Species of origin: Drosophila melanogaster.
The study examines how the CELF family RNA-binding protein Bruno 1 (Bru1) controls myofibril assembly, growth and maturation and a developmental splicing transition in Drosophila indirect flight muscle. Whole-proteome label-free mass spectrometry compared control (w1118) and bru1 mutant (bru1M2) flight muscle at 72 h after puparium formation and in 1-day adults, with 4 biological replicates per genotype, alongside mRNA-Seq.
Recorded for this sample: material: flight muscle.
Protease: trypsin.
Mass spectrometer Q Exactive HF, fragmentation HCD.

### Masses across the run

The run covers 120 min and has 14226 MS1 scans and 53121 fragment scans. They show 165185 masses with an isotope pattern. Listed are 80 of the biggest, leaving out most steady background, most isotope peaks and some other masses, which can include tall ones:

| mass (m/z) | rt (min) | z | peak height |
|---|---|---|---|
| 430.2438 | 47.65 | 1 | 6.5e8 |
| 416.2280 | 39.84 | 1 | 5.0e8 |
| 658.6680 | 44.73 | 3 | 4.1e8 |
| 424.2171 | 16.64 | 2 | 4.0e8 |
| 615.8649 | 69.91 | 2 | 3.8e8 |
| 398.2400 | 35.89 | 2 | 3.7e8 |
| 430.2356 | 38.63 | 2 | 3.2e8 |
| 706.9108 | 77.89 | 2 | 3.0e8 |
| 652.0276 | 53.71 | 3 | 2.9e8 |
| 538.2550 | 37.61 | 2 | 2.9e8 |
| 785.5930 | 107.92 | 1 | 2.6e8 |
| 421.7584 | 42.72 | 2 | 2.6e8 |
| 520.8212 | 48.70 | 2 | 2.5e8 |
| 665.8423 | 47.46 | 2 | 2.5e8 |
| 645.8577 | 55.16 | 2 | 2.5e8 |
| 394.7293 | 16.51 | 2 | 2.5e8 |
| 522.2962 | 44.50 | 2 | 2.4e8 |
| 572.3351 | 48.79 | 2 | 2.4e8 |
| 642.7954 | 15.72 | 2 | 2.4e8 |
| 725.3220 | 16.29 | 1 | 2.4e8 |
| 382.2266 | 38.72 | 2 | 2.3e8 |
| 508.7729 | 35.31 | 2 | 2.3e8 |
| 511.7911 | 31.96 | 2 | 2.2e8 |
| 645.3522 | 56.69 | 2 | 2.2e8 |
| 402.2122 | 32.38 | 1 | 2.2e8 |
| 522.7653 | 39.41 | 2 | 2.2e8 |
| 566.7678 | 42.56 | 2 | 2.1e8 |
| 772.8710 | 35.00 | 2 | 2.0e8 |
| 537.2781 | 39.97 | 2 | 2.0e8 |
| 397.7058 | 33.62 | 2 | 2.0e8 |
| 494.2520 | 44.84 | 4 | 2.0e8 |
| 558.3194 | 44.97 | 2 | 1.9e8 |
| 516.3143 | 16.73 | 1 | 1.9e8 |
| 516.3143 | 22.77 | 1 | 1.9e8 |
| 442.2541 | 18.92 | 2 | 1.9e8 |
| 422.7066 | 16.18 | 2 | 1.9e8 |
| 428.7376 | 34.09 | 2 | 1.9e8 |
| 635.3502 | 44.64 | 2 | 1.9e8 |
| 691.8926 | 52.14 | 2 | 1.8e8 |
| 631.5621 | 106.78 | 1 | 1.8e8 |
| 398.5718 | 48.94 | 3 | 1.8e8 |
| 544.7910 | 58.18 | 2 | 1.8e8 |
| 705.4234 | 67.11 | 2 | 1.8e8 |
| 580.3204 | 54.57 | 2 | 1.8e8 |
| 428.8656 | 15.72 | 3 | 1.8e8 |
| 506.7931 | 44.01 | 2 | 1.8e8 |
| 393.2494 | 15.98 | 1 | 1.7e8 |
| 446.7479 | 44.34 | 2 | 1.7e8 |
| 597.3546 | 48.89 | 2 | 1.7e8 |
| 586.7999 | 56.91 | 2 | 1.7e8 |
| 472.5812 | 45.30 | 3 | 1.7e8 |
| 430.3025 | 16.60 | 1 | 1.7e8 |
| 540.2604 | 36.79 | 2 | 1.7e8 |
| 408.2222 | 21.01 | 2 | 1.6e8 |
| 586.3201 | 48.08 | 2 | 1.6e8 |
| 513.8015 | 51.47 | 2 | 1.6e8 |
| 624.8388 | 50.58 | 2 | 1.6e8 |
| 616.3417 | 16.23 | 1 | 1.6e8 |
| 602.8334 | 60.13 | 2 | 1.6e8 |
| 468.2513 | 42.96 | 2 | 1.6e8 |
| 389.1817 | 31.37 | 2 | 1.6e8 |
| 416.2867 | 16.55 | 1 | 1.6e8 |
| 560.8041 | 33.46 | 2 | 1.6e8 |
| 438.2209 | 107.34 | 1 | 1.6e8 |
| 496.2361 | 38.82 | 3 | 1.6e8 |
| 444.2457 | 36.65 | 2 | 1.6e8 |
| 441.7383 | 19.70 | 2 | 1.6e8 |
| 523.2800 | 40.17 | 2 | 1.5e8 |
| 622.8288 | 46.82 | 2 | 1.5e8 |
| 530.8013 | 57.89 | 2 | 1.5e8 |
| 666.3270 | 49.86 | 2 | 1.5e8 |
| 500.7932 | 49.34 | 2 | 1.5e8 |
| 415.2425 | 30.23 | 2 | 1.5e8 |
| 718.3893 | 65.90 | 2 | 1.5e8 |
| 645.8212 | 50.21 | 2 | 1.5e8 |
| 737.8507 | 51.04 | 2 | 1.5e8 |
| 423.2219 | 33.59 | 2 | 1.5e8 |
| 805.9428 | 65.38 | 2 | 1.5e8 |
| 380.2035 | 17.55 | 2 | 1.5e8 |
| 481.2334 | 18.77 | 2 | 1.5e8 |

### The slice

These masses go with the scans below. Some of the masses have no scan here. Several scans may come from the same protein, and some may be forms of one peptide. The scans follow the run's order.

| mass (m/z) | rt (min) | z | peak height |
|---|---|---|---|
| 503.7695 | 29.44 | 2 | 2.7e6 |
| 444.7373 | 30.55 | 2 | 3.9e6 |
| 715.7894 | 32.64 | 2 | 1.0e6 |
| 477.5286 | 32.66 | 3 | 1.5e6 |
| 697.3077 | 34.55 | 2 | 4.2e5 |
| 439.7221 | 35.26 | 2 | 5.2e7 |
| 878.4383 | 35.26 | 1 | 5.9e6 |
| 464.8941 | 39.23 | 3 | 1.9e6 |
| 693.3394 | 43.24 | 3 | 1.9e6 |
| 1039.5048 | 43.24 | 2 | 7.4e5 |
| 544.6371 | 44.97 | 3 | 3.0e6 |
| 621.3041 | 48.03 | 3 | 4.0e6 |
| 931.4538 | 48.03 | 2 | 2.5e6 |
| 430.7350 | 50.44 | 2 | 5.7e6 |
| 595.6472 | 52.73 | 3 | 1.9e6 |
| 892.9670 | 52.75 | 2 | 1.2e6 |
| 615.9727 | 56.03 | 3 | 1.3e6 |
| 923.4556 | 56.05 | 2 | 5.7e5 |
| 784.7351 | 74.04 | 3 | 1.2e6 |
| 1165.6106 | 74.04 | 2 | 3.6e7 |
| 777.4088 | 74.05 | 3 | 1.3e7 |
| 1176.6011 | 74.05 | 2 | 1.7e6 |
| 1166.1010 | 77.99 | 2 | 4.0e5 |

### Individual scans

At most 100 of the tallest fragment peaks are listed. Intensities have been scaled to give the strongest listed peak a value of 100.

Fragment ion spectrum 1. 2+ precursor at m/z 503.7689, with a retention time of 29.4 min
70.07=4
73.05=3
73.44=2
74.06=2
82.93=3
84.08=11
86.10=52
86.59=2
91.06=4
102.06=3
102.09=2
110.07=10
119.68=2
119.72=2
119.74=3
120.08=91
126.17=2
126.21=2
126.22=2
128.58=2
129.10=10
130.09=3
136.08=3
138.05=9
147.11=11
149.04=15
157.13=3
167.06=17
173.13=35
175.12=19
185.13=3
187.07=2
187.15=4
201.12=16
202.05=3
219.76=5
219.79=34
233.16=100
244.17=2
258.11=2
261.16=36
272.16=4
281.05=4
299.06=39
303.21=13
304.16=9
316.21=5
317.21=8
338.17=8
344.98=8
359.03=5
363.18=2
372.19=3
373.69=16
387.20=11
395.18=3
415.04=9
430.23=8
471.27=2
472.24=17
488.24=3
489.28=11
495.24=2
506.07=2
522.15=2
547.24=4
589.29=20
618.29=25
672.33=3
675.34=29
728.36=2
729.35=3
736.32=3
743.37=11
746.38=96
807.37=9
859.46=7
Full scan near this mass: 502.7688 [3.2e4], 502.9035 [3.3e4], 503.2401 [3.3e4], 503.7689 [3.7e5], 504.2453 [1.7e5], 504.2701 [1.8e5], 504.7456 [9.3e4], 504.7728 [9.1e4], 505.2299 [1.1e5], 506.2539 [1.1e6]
Peptide call: FLAGEADRK (99%)
Annotation: immonium K-NH3 (84.08); immonium L/I (86.10); immonium E (102.06); immonium F (120.08); y1-H2O (129.10); y1-NH3 (130.09); y1 (147.11); int(LA-CO) (157.13); int(LA) (185.13); int(GE) (187.07); a2 (233.16); int(AGE) (258.11); b2 (261.16); y2 (303.21); y6^2 (338.17); y7^2 (373.69); y8^2 (430.23); y4-H2O (471.27); y4 (489.28); b6 (589.29); y6 (675.34); y7-H2O (728.36); y7-NH3 (729.35); y7 (746.38); y8 (859.46)

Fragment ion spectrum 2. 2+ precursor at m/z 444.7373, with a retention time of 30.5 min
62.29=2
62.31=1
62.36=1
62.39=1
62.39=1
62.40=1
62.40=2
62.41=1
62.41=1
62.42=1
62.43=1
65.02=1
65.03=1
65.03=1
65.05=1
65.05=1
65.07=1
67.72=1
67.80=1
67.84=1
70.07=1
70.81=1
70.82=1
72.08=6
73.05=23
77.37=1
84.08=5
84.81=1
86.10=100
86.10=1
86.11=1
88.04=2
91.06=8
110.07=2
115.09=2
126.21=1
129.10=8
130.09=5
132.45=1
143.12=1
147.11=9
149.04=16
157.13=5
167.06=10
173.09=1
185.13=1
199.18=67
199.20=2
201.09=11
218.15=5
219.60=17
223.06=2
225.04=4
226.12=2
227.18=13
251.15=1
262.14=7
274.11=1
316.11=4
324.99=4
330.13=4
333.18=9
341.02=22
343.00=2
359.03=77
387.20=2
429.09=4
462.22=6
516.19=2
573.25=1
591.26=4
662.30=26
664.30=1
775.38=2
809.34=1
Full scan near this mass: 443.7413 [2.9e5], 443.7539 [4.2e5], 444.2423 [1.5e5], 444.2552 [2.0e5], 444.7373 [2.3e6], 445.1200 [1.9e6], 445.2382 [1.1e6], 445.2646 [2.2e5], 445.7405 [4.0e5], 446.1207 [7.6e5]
Peptide call: LIAEEADK (99%)
Annotation: immonium K-NH3 (84.08); immonium L/I (86.10); immonium D (88.04); y1-H2O (129.10); y1-NH3 (130.09); y1 (147.11); int(IA-CO) (157.13); int(AE-CO) (173.09); int(IA) (185.13); a2 (199.18); int(AE) (201.09); b2 (227.18); y2 (262.14); int(EAD) (316.11); int(AEE) (330.13); y3 (333.18); y4 (462.22); y5-H2O (573.25); y5 (591.26); y6 (662.30); y7 (775.38)

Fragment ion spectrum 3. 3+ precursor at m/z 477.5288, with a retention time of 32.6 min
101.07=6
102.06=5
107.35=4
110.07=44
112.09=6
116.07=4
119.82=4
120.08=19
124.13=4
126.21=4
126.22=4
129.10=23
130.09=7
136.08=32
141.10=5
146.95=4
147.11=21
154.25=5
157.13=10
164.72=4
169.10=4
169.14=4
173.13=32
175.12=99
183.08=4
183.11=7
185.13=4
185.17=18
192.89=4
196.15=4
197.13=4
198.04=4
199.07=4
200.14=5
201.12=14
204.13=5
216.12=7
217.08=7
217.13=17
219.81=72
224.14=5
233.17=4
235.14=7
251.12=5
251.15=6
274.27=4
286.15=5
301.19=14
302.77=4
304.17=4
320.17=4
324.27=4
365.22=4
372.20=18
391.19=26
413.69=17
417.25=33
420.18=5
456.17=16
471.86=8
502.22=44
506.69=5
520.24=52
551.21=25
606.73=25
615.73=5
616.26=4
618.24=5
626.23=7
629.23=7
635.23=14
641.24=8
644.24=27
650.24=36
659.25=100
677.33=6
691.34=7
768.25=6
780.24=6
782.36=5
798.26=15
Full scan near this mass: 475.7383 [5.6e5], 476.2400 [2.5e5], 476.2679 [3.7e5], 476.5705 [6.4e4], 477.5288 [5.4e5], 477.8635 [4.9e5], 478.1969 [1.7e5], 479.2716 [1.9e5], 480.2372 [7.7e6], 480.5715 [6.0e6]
Peptide call: LSEASQAADESER with a calcium ion in place of two protons (+37.947 Da) (unlocalised) (90%)
Annotation: immonium Q (101.07); immonium E (102.06); immonium R-NH3 (112.09); a2 (173.13); y1 (175.12); b2-H2O (183.11); int(SE-H2O) (199.07); b2 (201.12); int(SE) (217.08); y2-H2O (286.15); y2 (304.17); y3 (391.19); parent-NH3^3 (471.86); y4-H2O (502.22); y9-H2O^2 (506.69); y4 (520.24); y10^2 (551.21); y11-H2O^2 (606.73); y11^2 (615.73); y12-H2O^2 (650.24); y12^2 (659.25); y7-NH3 (798.26)

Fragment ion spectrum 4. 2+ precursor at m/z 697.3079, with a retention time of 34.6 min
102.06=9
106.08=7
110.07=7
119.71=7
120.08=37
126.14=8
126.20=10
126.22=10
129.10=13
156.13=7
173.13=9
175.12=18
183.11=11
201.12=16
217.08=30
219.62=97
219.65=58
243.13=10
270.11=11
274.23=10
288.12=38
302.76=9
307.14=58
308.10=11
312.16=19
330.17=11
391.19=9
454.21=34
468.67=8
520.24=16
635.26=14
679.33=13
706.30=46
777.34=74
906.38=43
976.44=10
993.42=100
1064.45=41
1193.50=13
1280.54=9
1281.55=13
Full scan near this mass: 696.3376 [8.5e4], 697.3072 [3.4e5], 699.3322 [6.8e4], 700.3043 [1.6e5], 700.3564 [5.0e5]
Compared with scan 3, this peptide measures about 36.96 Da lighter. Recurring here: that scan's b2, y1, y3 and y4.
Peptide call: LSEASQ(deam)AADESER (99%)
Annotation: immonium E (102.06); a2 (173.13); y1 (175.12); b2-H2O (183.11); b2 (201.12); int(SE) (217.08); int(SEA) (288.12); b3-H2O (312.16); b3 (330.17); y3 (391.19); y4 (520.24); y5 (635.26); y6 (706.30); y7 (777.34); y8 (906.38); y9 (993.42); y10 (1064.45); y11 (1193.50); y12 (1280.54); y12+i (1281.55)

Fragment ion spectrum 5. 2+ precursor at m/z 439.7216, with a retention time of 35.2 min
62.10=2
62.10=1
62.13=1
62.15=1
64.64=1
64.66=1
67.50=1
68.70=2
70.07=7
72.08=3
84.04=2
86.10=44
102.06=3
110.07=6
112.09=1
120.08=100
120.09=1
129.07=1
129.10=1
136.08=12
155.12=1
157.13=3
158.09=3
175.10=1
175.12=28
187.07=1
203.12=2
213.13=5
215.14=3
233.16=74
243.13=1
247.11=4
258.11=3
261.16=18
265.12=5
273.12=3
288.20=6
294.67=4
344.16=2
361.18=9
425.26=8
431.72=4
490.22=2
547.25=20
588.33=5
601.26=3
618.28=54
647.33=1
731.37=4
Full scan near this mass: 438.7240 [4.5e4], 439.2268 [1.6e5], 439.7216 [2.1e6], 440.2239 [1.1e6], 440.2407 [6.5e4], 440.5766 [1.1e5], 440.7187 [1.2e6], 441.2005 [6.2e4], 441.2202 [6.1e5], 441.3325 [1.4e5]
Against scan 1, this peptide measures about 128.09 Da lighter. The peaks in common include that scan's b2. Moved by the same mass: scan 1's y2 to 175.12 (y1 here), y4 to 361.18 (y3 here), y6 to 547.25 (y5 here), y7 to 618.28 (y6 here), y8 to 731.37 (y7 here).
Peptide call: FLAGEADR (99%)
Annotation: immonium E-H2O (84.04); immonium L/I (86.10); immonium E (102.06); immonium R-NH3 (112.09); immonium F (120.08); int(AG) (129.07); y1-NH3 (158.09); y1 (175.12); int(GE) (187.07); a2 (233.16); int(AGE) (258.11); b2 (261.16); y2-NH3 (273.12); y3-NH3 (344.16); y3 (361.18); y4 (490.22); y5 (547.25); y6-NH3 (601.26); y6 (618.28); y7 (731.37)

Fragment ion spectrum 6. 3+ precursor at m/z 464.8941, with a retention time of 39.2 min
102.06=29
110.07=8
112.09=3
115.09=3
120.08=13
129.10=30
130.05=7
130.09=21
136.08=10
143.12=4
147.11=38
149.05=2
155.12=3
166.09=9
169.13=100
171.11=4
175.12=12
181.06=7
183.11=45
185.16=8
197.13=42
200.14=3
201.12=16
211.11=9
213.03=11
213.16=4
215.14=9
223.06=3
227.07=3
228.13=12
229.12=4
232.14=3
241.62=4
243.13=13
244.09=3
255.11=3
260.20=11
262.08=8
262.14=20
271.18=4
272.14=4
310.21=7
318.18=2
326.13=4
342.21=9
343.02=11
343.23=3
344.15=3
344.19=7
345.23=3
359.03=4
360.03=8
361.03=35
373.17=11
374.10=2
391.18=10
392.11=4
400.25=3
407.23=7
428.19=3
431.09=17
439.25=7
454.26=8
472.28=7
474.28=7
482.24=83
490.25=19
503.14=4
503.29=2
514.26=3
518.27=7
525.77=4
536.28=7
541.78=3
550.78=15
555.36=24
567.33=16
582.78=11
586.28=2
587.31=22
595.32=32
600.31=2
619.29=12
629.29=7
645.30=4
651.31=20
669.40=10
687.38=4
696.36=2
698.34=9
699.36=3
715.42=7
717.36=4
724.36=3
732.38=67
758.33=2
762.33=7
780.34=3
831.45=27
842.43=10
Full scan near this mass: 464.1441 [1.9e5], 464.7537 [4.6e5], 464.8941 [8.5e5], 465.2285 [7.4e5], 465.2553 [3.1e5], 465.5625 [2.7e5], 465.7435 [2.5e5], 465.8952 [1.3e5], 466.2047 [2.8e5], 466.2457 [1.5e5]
Peptide call: EVDRLEDEM(ox)IK (99%)
Annotation: a1 (102.06); immonium R-NH3 (112.09); y1-H2O (129.10); y1-NH3 (130.09); y1 (147.11); a2 (201.12); b2-H2O (211.11); b2 (229.12); b4-H2O^2 (241.62); y2 (260.20); b3-H2O (326.13); b3 (344.15); int(DEM(ox)-H2O) (374.10); int(DEM(ox)) (392.11); y3 (407.23); y4-CH4SO (472.28); b4-H2O (482.24); int(DRLE) (514.26); y4-H2O (518.27); y4 (536.28); y9-CH4SO^2 (550.78); y9^2 (582.78); y5-CH4SO (587.31); b5-H2O (595.32); y5 (651.31); b6-H2O (724.36); y6-H2O (762.33); y6 (780.34)

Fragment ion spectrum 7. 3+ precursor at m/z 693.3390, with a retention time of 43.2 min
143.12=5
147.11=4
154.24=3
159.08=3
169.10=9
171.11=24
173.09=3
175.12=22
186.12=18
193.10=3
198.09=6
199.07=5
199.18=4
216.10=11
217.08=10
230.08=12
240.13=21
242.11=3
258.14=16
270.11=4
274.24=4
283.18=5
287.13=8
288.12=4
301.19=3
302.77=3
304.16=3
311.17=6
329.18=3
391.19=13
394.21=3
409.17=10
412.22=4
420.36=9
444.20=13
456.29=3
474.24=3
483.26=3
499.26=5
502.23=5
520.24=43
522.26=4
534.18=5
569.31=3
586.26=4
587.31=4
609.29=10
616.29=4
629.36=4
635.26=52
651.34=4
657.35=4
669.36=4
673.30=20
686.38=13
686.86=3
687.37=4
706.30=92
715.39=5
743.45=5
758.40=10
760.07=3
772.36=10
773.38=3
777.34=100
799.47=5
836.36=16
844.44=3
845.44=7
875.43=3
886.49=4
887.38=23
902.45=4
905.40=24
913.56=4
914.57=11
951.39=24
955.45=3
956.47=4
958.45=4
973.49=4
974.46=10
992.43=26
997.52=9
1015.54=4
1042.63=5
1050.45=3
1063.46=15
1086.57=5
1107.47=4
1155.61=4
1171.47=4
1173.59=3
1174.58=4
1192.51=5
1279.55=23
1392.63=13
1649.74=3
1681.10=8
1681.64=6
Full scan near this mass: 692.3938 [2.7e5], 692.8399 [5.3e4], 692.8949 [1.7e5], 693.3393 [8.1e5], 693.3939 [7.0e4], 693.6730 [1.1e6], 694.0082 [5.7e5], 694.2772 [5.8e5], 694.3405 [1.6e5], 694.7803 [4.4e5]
Compared with scan 3, the neutral mass is about 647.43 Da heavier. The peaks in common include that scan's y1, y2, y3 and y4.
Peptide call: LGSATAK(cam)LSEASQAADESER (75%); alternatively anything else (25%)
Annotation: a2 (143.12); int(SA) (159.08); b2 (171.11); int(AT) (173.09); y1 (175.12); int(SQ-H2O) (198.09); int(SE-H2O) (199.07); int(SQ) (216.10); int(SE) (217.08); b3-H2O (240.13); b3 (258.14); y2-NH3 (287.13); int(SEA) (288.12); a4 (301.19); y2 (304.16); b4-H2O (311.17); b4 (329.18); y3 (391.19); b5-H2O (412.22); y8-H2O^2 (444.20); b6-H2O (483.26); b10-H2O^2 (499.26); y4-H2O (502.23); y4 (520.24); b12^2 (587.31); y5 (635.26); b13^2 (651.34); b7-NH3 (669.36); b7 (686.38); b14^2 (686.86); y6 (706.30); y7 (777.34); b8 (799.47); y16^2 (875.43); b9 (886.49); y8-H2O (887.38); y8 (905.40); y19-NH3^2 (974.46); y9 (992.43); b10-H2O (997.52); b10 (1015.54); y10 (1063.46); b11 (1086.57); b12-H2O (1155.61); b12 (1173.59); y11 (1192.51); y12 (1279.55); y13 (1392.63)

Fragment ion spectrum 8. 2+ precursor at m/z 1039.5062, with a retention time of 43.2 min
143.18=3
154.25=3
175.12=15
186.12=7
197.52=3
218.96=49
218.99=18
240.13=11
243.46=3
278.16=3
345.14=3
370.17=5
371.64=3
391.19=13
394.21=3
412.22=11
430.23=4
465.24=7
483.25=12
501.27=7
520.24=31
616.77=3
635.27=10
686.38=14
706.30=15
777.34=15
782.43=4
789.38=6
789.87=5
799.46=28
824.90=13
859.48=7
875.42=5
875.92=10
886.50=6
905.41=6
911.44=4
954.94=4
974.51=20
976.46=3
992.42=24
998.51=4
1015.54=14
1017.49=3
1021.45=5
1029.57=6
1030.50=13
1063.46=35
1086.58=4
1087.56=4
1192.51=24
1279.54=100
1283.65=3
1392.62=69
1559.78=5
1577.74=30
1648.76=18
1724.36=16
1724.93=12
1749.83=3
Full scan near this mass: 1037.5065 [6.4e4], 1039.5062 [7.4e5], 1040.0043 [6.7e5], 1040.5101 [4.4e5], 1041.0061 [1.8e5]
Against scan 3, the neutral mass is about 647.43 Da heavier. Shared peaks include scan 3's y1, y3 and y4.
Peptide call: LGSATAK(cam)LSEASQAADESER (90%)
Annotation: y1 (175.12); b3-H2O (240.13); y3 (391.19); b5-H2O (412.22); b5 (430.23); b6-H2O (483.25); b6 (501.27); y4 (520.24); y5 (635.27); b7 (686.38); y6 (706.30); y7 (777.34); b8-NH3 (782.43); y14^2 (789.38); b8 (799.46); y15^2 (824.90); y16^2 (875.42); y16^2+i (875.92); b9 (886.50); y8 (905.41); y9 (992.42); b10-NH3 (998.51); b10 (1015.54); parent-H2O^2 (1030.50); y10 (1063.46); b11 (1086.58); y11 (1192.51); y12 (1279.54); b13-H2O (1283.65); y13 (1392.62); y14 (1577.74); y15 (1648.76); y16 (1749.83)

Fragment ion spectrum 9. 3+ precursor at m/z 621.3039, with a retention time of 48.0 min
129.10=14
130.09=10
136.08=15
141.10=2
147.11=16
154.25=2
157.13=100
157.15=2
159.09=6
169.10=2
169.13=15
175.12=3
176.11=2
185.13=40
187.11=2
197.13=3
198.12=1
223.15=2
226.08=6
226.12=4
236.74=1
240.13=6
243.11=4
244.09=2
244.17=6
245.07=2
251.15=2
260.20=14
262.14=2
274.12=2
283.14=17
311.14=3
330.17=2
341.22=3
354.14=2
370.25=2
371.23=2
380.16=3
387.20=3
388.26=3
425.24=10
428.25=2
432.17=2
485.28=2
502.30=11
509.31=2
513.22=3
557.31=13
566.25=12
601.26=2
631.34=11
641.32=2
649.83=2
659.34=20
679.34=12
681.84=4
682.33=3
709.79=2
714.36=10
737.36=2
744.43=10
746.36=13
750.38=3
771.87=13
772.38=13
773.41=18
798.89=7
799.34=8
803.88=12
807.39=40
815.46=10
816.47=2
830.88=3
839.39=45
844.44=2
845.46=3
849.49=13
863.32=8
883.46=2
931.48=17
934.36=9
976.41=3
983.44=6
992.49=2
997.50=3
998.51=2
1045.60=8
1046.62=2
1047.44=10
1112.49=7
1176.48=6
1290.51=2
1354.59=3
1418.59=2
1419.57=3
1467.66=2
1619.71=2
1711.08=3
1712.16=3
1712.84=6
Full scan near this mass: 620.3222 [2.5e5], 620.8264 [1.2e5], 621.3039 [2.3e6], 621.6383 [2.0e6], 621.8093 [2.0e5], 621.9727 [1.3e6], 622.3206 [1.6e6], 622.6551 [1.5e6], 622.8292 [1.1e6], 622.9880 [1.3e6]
Peptide call: ALADEERM(ox)DALENQLK (99%)
Annotation: y1-H2O (129.10); y1-NH3 (130.09); y1 (147.11); a2 (157.13); b2 (185.13); int(EN-H2O) (226.08); int(NQ) (243.11); int(EN) (244.09); y2 (260.20); y3-NH3 (371.23); y3 (388.26); y4-NH3 (485.28); y4 (502.30); y5 (631.34); y11^2 (681.84); y12-CH4SO^2 (714.36); y12-H2O^2 (737.36); y6 (744.43); y12^2 (746.36); y13^2 (803.88); y14-CH4SO^2 (807.39); y7 (815.46); y14-NH3^2 (830.88); y14^2 (839.39); b9-CH4SO (983.44); b9 (1047.44)

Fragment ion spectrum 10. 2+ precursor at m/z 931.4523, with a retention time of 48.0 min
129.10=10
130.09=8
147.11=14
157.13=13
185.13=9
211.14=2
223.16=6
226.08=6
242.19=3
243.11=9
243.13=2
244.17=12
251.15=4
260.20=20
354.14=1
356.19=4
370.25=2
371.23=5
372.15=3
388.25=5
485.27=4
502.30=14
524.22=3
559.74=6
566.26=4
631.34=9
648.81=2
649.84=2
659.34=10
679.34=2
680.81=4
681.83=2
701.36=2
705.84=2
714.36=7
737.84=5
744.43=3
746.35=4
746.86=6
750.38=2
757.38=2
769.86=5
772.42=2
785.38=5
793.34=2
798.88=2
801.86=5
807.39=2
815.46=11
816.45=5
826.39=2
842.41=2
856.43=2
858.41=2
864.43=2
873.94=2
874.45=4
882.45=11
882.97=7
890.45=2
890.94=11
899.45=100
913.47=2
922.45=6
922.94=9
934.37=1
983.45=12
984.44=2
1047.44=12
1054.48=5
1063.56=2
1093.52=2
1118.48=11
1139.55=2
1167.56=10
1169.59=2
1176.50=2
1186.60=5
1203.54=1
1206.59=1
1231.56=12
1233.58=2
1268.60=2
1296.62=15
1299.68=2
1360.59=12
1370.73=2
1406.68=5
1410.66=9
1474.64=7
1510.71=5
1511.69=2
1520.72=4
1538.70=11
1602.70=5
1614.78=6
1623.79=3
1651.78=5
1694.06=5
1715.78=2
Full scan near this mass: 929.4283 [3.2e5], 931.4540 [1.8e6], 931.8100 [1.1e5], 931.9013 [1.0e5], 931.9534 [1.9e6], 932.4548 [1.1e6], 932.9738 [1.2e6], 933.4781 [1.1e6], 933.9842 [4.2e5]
Same neutral mass as scan 9, in a different charge state and at about the same time. Recurring here: scan 9's y2, y3, y4, y5, y6, y7, y11^2 and y12^2.
Peptide call: ALADEERM(ox)DALENQLK (99%)
Annotation: y1-H2O (129.10); y1-NH3 (130.09); y1 (147.11); a2 (157.13); b2 (185.13); y2-H2O (242.19); y2 (260.20); int(ENQ-H2O) (354.14); int(NQL) (356.19); y3-H2O (370.25); y3-NH3 (371.23); int(ENQ) (372.15); y3 (388.25); y4-NH3 (485.27); y4 (502.30); b9^2 (524.22); b10^2 (559.74); y5 (631.34); y11-CH4SO^2 (649.84); b12^2 (680.81); y11^2 (681.83); y12-CH4SO^2 (714.36); b13^2 (737.84); y6 (744.43); y12^2 (746.35); y12^2+i (746.86); a7 (757.38); b7 (785.38); b14-NH3^2 (793.34); b14^2 (801.86); y7 (815.46); parent-CH4SO^2 (899.45); y8-NH3 (913.47); parent-H2O^2 (922.45); parent-NH3^2 (922.94); b9-CH4SO (983.45); b9 (1047.44); b10-CH4SO (1054.48); b10 (1118.48); b11-CH4SO (1167.56); b11 (1231.56); b12-CH4SO (1296.62); b12 (1360.59); b13-CH4SO (1410.66); b13 (1474.64); b14-CH4SO (1538.70); b14 (1602.70); b15-CH4SO (1651.78); b15 (1715.78)

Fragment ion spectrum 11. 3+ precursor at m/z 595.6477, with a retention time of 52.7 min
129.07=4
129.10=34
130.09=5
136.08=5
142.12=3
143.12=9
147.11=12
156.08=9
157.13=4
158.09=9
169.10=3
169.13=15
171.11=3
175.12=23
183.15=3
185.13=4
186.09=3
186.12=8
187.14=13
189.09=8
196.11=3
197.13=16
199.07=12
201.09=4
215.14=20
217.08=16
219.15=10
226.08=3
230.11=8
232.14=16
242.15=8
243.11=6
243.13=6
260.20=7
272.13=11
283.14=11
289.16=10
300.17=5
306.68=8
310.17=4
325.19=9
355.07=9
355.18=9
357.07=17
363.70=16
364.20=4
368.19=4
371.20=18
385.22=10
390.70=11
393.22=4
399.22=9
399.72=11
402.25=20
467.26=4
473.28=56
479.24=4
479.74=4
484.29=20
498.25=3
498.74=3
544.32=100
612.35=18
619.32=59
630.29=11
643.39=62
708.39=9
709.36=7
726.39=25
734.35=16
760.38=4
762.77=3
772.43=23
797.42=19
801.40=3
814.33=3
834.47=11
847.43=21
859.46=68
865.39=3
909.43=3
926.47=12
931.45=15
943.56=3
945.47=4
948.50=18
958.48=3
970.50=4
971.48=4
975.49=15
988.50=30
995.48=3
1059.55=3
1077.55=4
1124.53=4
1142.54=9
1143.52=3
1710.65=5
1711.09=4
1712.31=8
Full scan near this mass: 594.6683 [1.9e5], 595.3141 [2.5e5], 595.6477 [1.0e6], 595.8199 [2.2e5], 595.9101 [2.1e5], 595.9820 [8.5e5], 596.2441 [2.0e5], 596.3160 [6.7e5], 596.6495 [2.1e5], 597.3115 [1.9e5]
Peptide call: NK(cam)ALQNAESEVAALNR (60%); alternatively (cam)-NKALQNAESEVAALNR (15%); alternatively anything else (25%)
The peaks do not settle the modification site.
Annotation for the leading candidate: int(VA-CO) (143.12); int(AL-CO) (157.13); y1-NH3 (158.09); int(VA) (171.11); y1 (175.12); int(AL) (185.13); int(NA) (186.09); int(ES-CO) (189.09); int(ES-H2O) (199.07); int(AE) (201.09); int(ES) (217.08); int(LQ) (242.15); int(QN) (243.11); y2-NH3 (272.13); b2-NH3 (283.14); y2 (289.16); b2 (300.17); b5^2 (306.68); b6-NH3^2 (355.18); b6^2 (363.70); b3 (371.20); y3-NH3 (385.22); b7-NH3^2 (390.70); b7^2 (399.22); y3 (402.25); b4-NH3 (467.26); y4 (473.28); b4 (484.29); b9-H2O^2 (498.25); b9-NH3^2 (498.74); y5 (544.32); b5 (612.35); y6 (643.39); b6-NH3 (709.36); b6 (726.39); y7 (772.43); b7 (797.42); y8 (859.46); b8-NH3 (909.43); b8 (926.47); y9-H2O (970.50); y9-NH3 (971.48); y9 (988.50); b9-H2O (995.48); y10 (1059.55); b10-H2O (1124.53); b10 (1142.54)

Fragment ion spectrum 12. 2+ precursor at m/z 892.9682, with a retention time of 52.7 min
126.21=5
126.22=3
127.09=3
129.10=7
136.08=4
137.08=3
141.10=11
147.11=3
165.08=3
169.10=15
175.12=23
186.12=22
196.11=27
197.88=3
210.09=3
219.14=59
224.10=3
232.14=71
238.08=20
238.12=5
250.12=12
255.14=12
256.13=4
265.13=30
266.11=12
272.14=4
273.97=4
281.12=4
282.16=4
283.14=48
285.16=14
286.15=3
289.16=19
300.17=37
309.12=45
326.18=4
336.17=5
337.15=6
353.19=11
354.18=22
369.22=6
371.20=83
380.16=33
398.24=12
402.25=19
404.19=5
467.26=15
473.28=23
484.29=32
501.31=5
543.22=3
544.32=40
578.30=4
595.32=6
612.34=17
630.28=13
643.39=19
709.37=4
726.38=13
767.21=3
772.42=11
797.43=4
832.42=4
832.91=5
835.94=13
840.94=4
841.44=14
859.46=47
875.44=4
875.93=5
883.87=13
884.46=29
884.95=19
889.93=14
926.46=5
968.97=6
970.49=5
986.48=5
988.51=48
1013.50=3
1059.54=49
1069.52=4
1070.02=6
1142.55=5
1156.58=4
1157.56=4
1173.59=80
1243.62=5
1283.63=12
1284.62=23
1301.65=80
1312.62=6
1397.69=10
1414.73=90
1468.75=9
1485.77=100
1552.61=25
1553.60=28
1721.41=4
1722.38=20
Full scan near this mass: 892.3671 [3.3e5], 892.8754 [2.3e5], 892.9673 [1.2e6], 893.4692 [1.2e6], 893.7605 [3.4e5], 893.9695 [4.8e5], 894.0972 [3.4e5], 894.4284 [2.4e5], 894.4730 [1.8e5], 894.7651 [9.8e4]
Peptide call: NK(cam)ALQNAESEVAALNR (75%); alternatively anything else (25%)
Annotation: y1 (175.12); y2-NH3 (272.14); b2-H2O (282.16); b2-NH3 (283.14); y2 (289.16); b2 (300.17); b3-H2O (353.19); b3-NH3 (354.18); b3 (371.20); y3 (402.25); b4-NH3 (467.26); y4 (473.28); b4 (484.29); y5 (544.32); y11-H2O^2 (578.30); b5-NH3 (595.32); b5 (612.34); y6 (643.39); b6-NH3 (709.37); b6 (726.38); y7 (772.42); b7 (797.43); y15^2 (835.94); y8 (859.46); parent-NH3^2 (884.46); b8 (926.46); y9-H2O (970.49); y9 (988.51); b9 (1013.50); y10 (1059.54); b10 (1142.55); y11 (1173.59); y12-H2O (1283.63); y12-NH3 (1284.62); y12 (1301.65); y13-NH3 (1397.69); y13 (1414.73); y14-NH3 (1468.75); y14 (1485.77)

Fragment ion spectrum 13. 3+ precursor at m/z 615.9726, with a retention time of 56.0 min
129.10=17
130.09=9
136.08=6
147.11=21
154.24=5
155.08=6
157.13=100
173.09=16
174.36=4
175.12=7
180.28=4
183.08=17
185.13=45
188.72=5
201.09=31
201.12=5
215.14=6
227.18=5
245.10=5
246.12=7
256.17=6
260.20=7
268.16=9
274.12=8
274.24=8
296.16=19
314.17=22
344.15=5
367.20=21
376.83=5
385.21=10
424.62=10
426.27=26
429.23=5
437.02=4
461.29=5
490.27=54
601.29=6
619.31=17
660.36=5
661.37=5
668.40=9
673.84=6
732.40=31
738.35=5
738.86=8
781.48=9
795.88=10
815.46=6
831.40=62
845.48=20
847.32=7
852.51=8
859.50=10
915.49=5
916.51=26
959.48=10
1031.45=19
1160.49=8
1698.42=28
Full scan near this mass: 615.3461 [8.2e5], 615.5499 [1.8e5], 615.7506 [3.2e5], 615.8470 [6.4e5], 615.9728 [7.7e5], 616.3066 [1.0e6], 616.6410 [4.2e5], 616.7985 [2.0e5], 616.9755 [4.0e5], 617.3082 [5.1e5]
Compared with scan 9, this peptide measures about 15.99 Da lighter. Shared peaks include that scan's b2, y1, y2 and y7. Shifted by that mass, divided by the ion's charge: that scan's b9 to 1031.45, y11^2 to 673.84, y12^2 to 738.35, y13^2 to 795.88, y14^2 to 831.40.
Peptide call: ALADEERMDALENQLK (90%)
Annotation: y1-H2O (129.10); y1-NH3 (130.09); y1 (147.11); a2 (157.13); b2 (185.13); b3 (256.17); y2 (260.20); y11^2 (673.84); y12^2 (738.35); y12^2+i (738.86); y13^2 (795.88); y7 (815.46); y14^2 (831.40); b9 (1031.45)
Further peaks fit a co-eluting peptide: EAIALLEPM(ox)VK (2+), giving b2 (201.09); b3 (314.17); b4 (385.21); y4 (490.27); y5 (619.31); y6 (732.40); y7 (845.48)

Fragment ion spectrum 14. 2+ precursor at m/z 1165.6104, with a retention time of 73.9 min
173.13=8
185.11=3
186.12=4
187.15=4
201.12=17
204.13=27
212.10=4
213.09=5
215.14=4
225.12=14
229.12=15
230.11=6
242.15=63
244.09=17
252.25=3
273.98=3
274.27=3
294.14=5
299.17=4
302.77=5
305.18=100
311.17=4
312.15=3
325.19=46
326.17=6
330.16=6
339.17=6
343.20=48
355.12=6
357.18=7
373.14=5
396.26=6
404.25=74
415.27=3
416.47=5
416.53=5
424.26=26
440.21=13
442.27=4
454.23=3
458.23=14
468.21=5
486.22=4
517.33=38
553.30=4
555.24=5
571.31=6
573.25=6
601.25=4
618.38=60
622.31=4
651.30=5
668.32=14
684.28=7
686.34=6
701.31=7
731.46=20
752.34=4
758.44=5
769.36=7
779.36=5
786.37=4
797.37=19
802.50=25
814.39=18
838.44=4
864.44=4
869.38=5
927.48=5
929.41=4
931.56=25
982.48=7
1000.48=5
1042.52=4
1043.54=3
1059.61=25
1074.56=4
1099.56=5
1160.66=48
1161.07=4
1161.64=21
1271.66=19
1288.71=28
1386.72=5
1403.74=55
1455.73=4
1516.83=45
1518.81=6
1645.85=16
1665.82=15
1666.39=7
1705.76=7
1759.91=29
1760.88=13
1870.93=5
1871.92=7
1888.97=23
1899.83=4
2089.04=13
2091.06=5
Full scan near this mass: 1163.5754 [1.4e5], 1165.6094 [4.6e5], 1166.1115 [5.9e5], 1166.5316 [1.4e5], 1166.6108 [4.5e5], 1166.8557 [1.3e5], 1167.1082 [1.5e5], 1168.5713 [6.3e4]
Peptide call: IQTVENELDQTQEALTLVTGK (99%)
Annotation: int(TV-CO) (173.13); y2-H2O (186.12); int(LT-CO) (187.15); int(TV) (201.12); y2 (204.13); int(QT-H2O) (212.10); int(LT) (215.14); b2-NH3 (225.12); int(VE) (229.12); int(QT) (230.11); b2 (242.15); int(EN) (244.09); y3 (305.18); b3-H2O (325.19); b3-NH3 (326.17); int(NEL-H2O) (339.17); b3 (343.20); int(ENE-H2O) (355.12); int(NEL) (357.18); int(ENE) (373.14); y4 (404.25); b4-H2O (424.26); b4 (442.27); int(QTVE) (458.23); y5 (517.33); b5-H2O (553.30); b5 (571.31); y6 (618.38); b6-NH3 (668.32); y7 (731.46); b7-NH3 (797.37); y8 (802.50); b7 (814.39); b8 (927.48); y9 (931.56); b9 (1042.52); y10 (1059.61); y11 (1160.66); y12 (1288.71); y13-NH3 (1386.72); y13 (1403.74); y14 (1516.83); y15 (1645.85); y16 (1759.91); y17-H2O (1870.93); y17-NH3 (1871.92); y17 (1888.97); y19 (2089.04)

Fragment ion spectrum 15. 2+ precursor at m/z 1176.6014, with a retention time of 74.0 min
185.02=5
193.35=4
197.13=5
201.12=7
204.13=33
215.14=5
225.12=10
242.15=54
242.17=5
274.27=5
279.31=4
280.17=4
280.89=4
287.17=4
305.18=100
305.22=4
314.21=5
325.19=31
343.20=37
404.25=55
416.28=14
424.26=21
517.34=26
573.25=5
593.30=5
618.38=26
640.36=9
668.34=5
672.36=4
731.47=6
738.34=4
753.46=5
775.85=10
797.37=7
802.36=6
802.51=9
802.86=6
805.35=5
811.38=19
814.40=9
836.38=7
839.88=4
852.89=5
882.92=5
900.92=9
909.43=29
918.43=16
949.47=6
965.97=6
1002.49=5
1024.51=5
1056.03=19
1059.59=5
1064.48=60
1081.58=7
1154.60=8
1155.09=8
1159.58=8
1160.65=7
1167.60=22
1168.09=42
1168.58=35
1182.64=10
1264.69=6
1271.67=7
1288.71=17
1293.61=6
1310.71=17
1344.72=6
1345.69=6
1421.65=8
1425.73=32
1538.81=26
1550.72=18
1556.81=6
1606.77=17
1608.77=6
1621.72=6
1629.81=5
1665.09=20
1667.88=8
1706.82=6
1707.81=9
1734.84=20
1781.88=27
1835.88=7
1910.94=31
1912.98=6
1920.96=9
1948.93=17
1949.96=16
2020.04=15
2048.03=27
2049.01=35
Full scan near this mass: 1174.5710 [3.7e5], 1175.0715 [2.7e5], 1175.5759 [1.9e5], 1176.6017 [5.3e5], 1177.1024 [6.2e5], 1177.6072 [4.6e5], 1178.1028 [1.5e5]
Compared with scan 14, this peptide measures about 21.98 Da heavier. Recurring here: that scan's y4, y5, y6, y7, y8, y10, y11 and y12. Shifted by that mass: that scan's b9 to 1064.48, y13 to 1425.73, y14 to 1538.81, y16 to 1781.88, y17 to 1910.94.
Peptide call: IQTVENELDQTQEALTLVTGK and a sodium ion in place of a proton (+21.982 Da), position not fixed by the fragments (90%)
Annotation: int(LT-H2O) (197.13); int(TV) (201.12); y2 (204.13); int(LT) (215.14); b2-NH3 (225.12); b2 (242.15); y3-H2O (287.17); y3 (305.18); int(TLV) (314.21); b3-H2O (325.19); b3 (343.20); y4 (404.25); b4-H2O (424.26); y5 (517.34); y6 (618.38); y7 (731.47); b7-NH3 (797.37); y8 (802.51); b7 (814.40); y19^2 (1056.03); y10 (1059.59); b9 (1064.48); y11 (1160.65); parent-H2O^2 (1167.60); parent-NH3^2 (1168.09); y12-NH3 (1271.67); y12 (1288.71); b11 (1293.61); b12 (1421.65); y13 (1425.73); y14 (1538.81); b13 (1550.72); b14 (1621.72); a15 (1706.82); b15 (1734.84); y16 (1781.88); b16 (1835.88); y17 (1910.94); a17 (1920.96); b17 (1948.93); b18 (2048.03)

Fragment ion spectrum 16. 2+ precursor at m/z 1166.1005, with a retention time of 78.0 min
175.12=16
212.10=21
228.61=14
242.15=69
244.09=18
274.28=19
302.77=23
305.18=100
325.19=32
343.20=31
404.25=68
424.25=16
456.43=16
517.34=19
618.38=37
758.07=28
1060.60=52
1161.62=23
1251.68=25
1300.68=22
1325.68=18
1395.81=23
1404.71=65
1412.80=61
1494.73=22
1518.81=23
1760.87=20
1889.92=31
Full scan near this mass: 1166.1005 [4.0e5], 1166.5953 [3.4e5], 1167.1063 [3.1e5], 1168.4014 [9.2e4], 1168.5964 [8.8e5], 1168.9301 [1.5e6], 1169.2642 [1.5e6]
Compared with scan 14, this peptide measures about 0.98 Da heavier. Recurring here: that scan's b2, b3, y3, y4, y5 and y6. Shifted by that mass: scan 14's y10 to 1060.60, y11 to 1161.62, y13 to 1404.71, y16 to 1760.87, y17 to 1889.92.
Peptide call: IQTVENELDQTQ(deam)EALTLVTGK (90%)
Annotation: b2 (242.15); int(EN) (244.09); y3 (305.18); b3-H2O (325.19); b3 (343.20); y4 (404.25); b4-H2O (424.25); y5 (517.34); y6 (618.38); y10 (1060.60); y11 (1161.62); y13 (1404.71); y16 (1760.87); y17 (1889.92)

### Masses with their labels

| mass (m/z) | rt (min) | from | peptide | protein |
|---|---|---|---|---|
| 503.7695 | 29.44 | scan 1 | FLAGEADRK | a variant or close relative of Tm1 |
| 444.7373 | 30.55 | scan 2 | LIAEEADK | a variant or close relative of Tm1 |
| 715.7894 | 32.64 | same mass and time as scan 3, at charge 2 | LSEASQAADESER + a calcium ion in place of two protons (+37.947 Da) (site open) | Tm1 |
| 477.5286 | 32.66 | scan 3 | LSEASQAADESER with a calcium ion in place of two protons (+37.947 Da); the site is not settled | Tm1 |
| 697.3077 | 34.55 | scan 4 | LSEASQ(deam)AADESER | Tm1 |
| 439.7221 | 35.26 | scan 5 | FLAGEADR | a variant or close relative of Tm1 |
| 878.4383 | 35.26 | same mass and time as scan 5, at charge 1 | FLAGEADR | a variant or close relative of Tm1 |
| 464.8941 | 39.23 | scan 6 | EVDRLEDEM(ox)IK | a variant or close relative of Tm1 |
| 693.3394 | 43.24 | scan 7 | LGSATAK(cam)LSEASQAADESER (uncertain) | Tm1, if the peptide is right |
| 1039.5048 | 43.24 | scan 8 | LGSATAK(cam)LSEASQAADESER | Tm1 |
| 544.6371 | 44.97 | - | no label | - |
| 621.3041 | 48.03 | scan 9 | ALADEERM(ox)DALENQLK | Tm1 |
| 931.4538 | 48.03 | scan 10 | ALADEERM(ox)DALENQLK | Tm1 |
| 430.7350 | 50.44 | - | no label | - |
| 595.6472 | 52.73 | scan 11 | NK(cam)ALQNAESEVAALNR (uncertain) | Tm1, if the peptide is right |
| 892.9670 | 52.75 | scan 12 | NK(cam)ALQNAESEVAALNR (uncertain) | Tm1, if the peptide is right |
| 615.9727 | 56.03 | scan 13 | ALADEERMDALENQLK | Tm1 |
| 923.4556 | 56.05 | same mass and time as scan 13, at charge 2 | ALADEERMDALENQLK | Tm1 |
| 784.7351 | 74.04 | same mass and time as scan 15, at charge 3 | IQTVENELDQTQEALTLVTGK with a sodium ion in place of a proton (+21.982 Da) (unlocalised) | Tm1 |
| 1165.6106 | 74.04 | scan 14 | IQTVENELDQTQEALTLVTGK | Tm1 |
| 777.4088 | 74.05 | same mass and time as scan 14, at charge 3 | IQTVENELDQTQEALTLVTGK | Tm1 |
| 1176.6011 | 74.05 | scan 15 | IQTVENELDQTQEALTLVTGK and a sodium ion in place of a proton (+21.982 Da), position not fixed by the fragments | Tm1 |
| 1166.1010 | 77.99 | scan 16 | IQTVENELDQTQ(deam)EALTLVTGK | Tm1 |

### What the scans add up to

- Scans 1, 2, 3, 4, 5, 6, 8, 9, 10, 13, 14, 15 and 16: 8 peptides of Tropomyosin-1, isoforms 33/34 (Tm1, P49455) or of its close relatives. Scans 7, 11 and 12 may belong here too.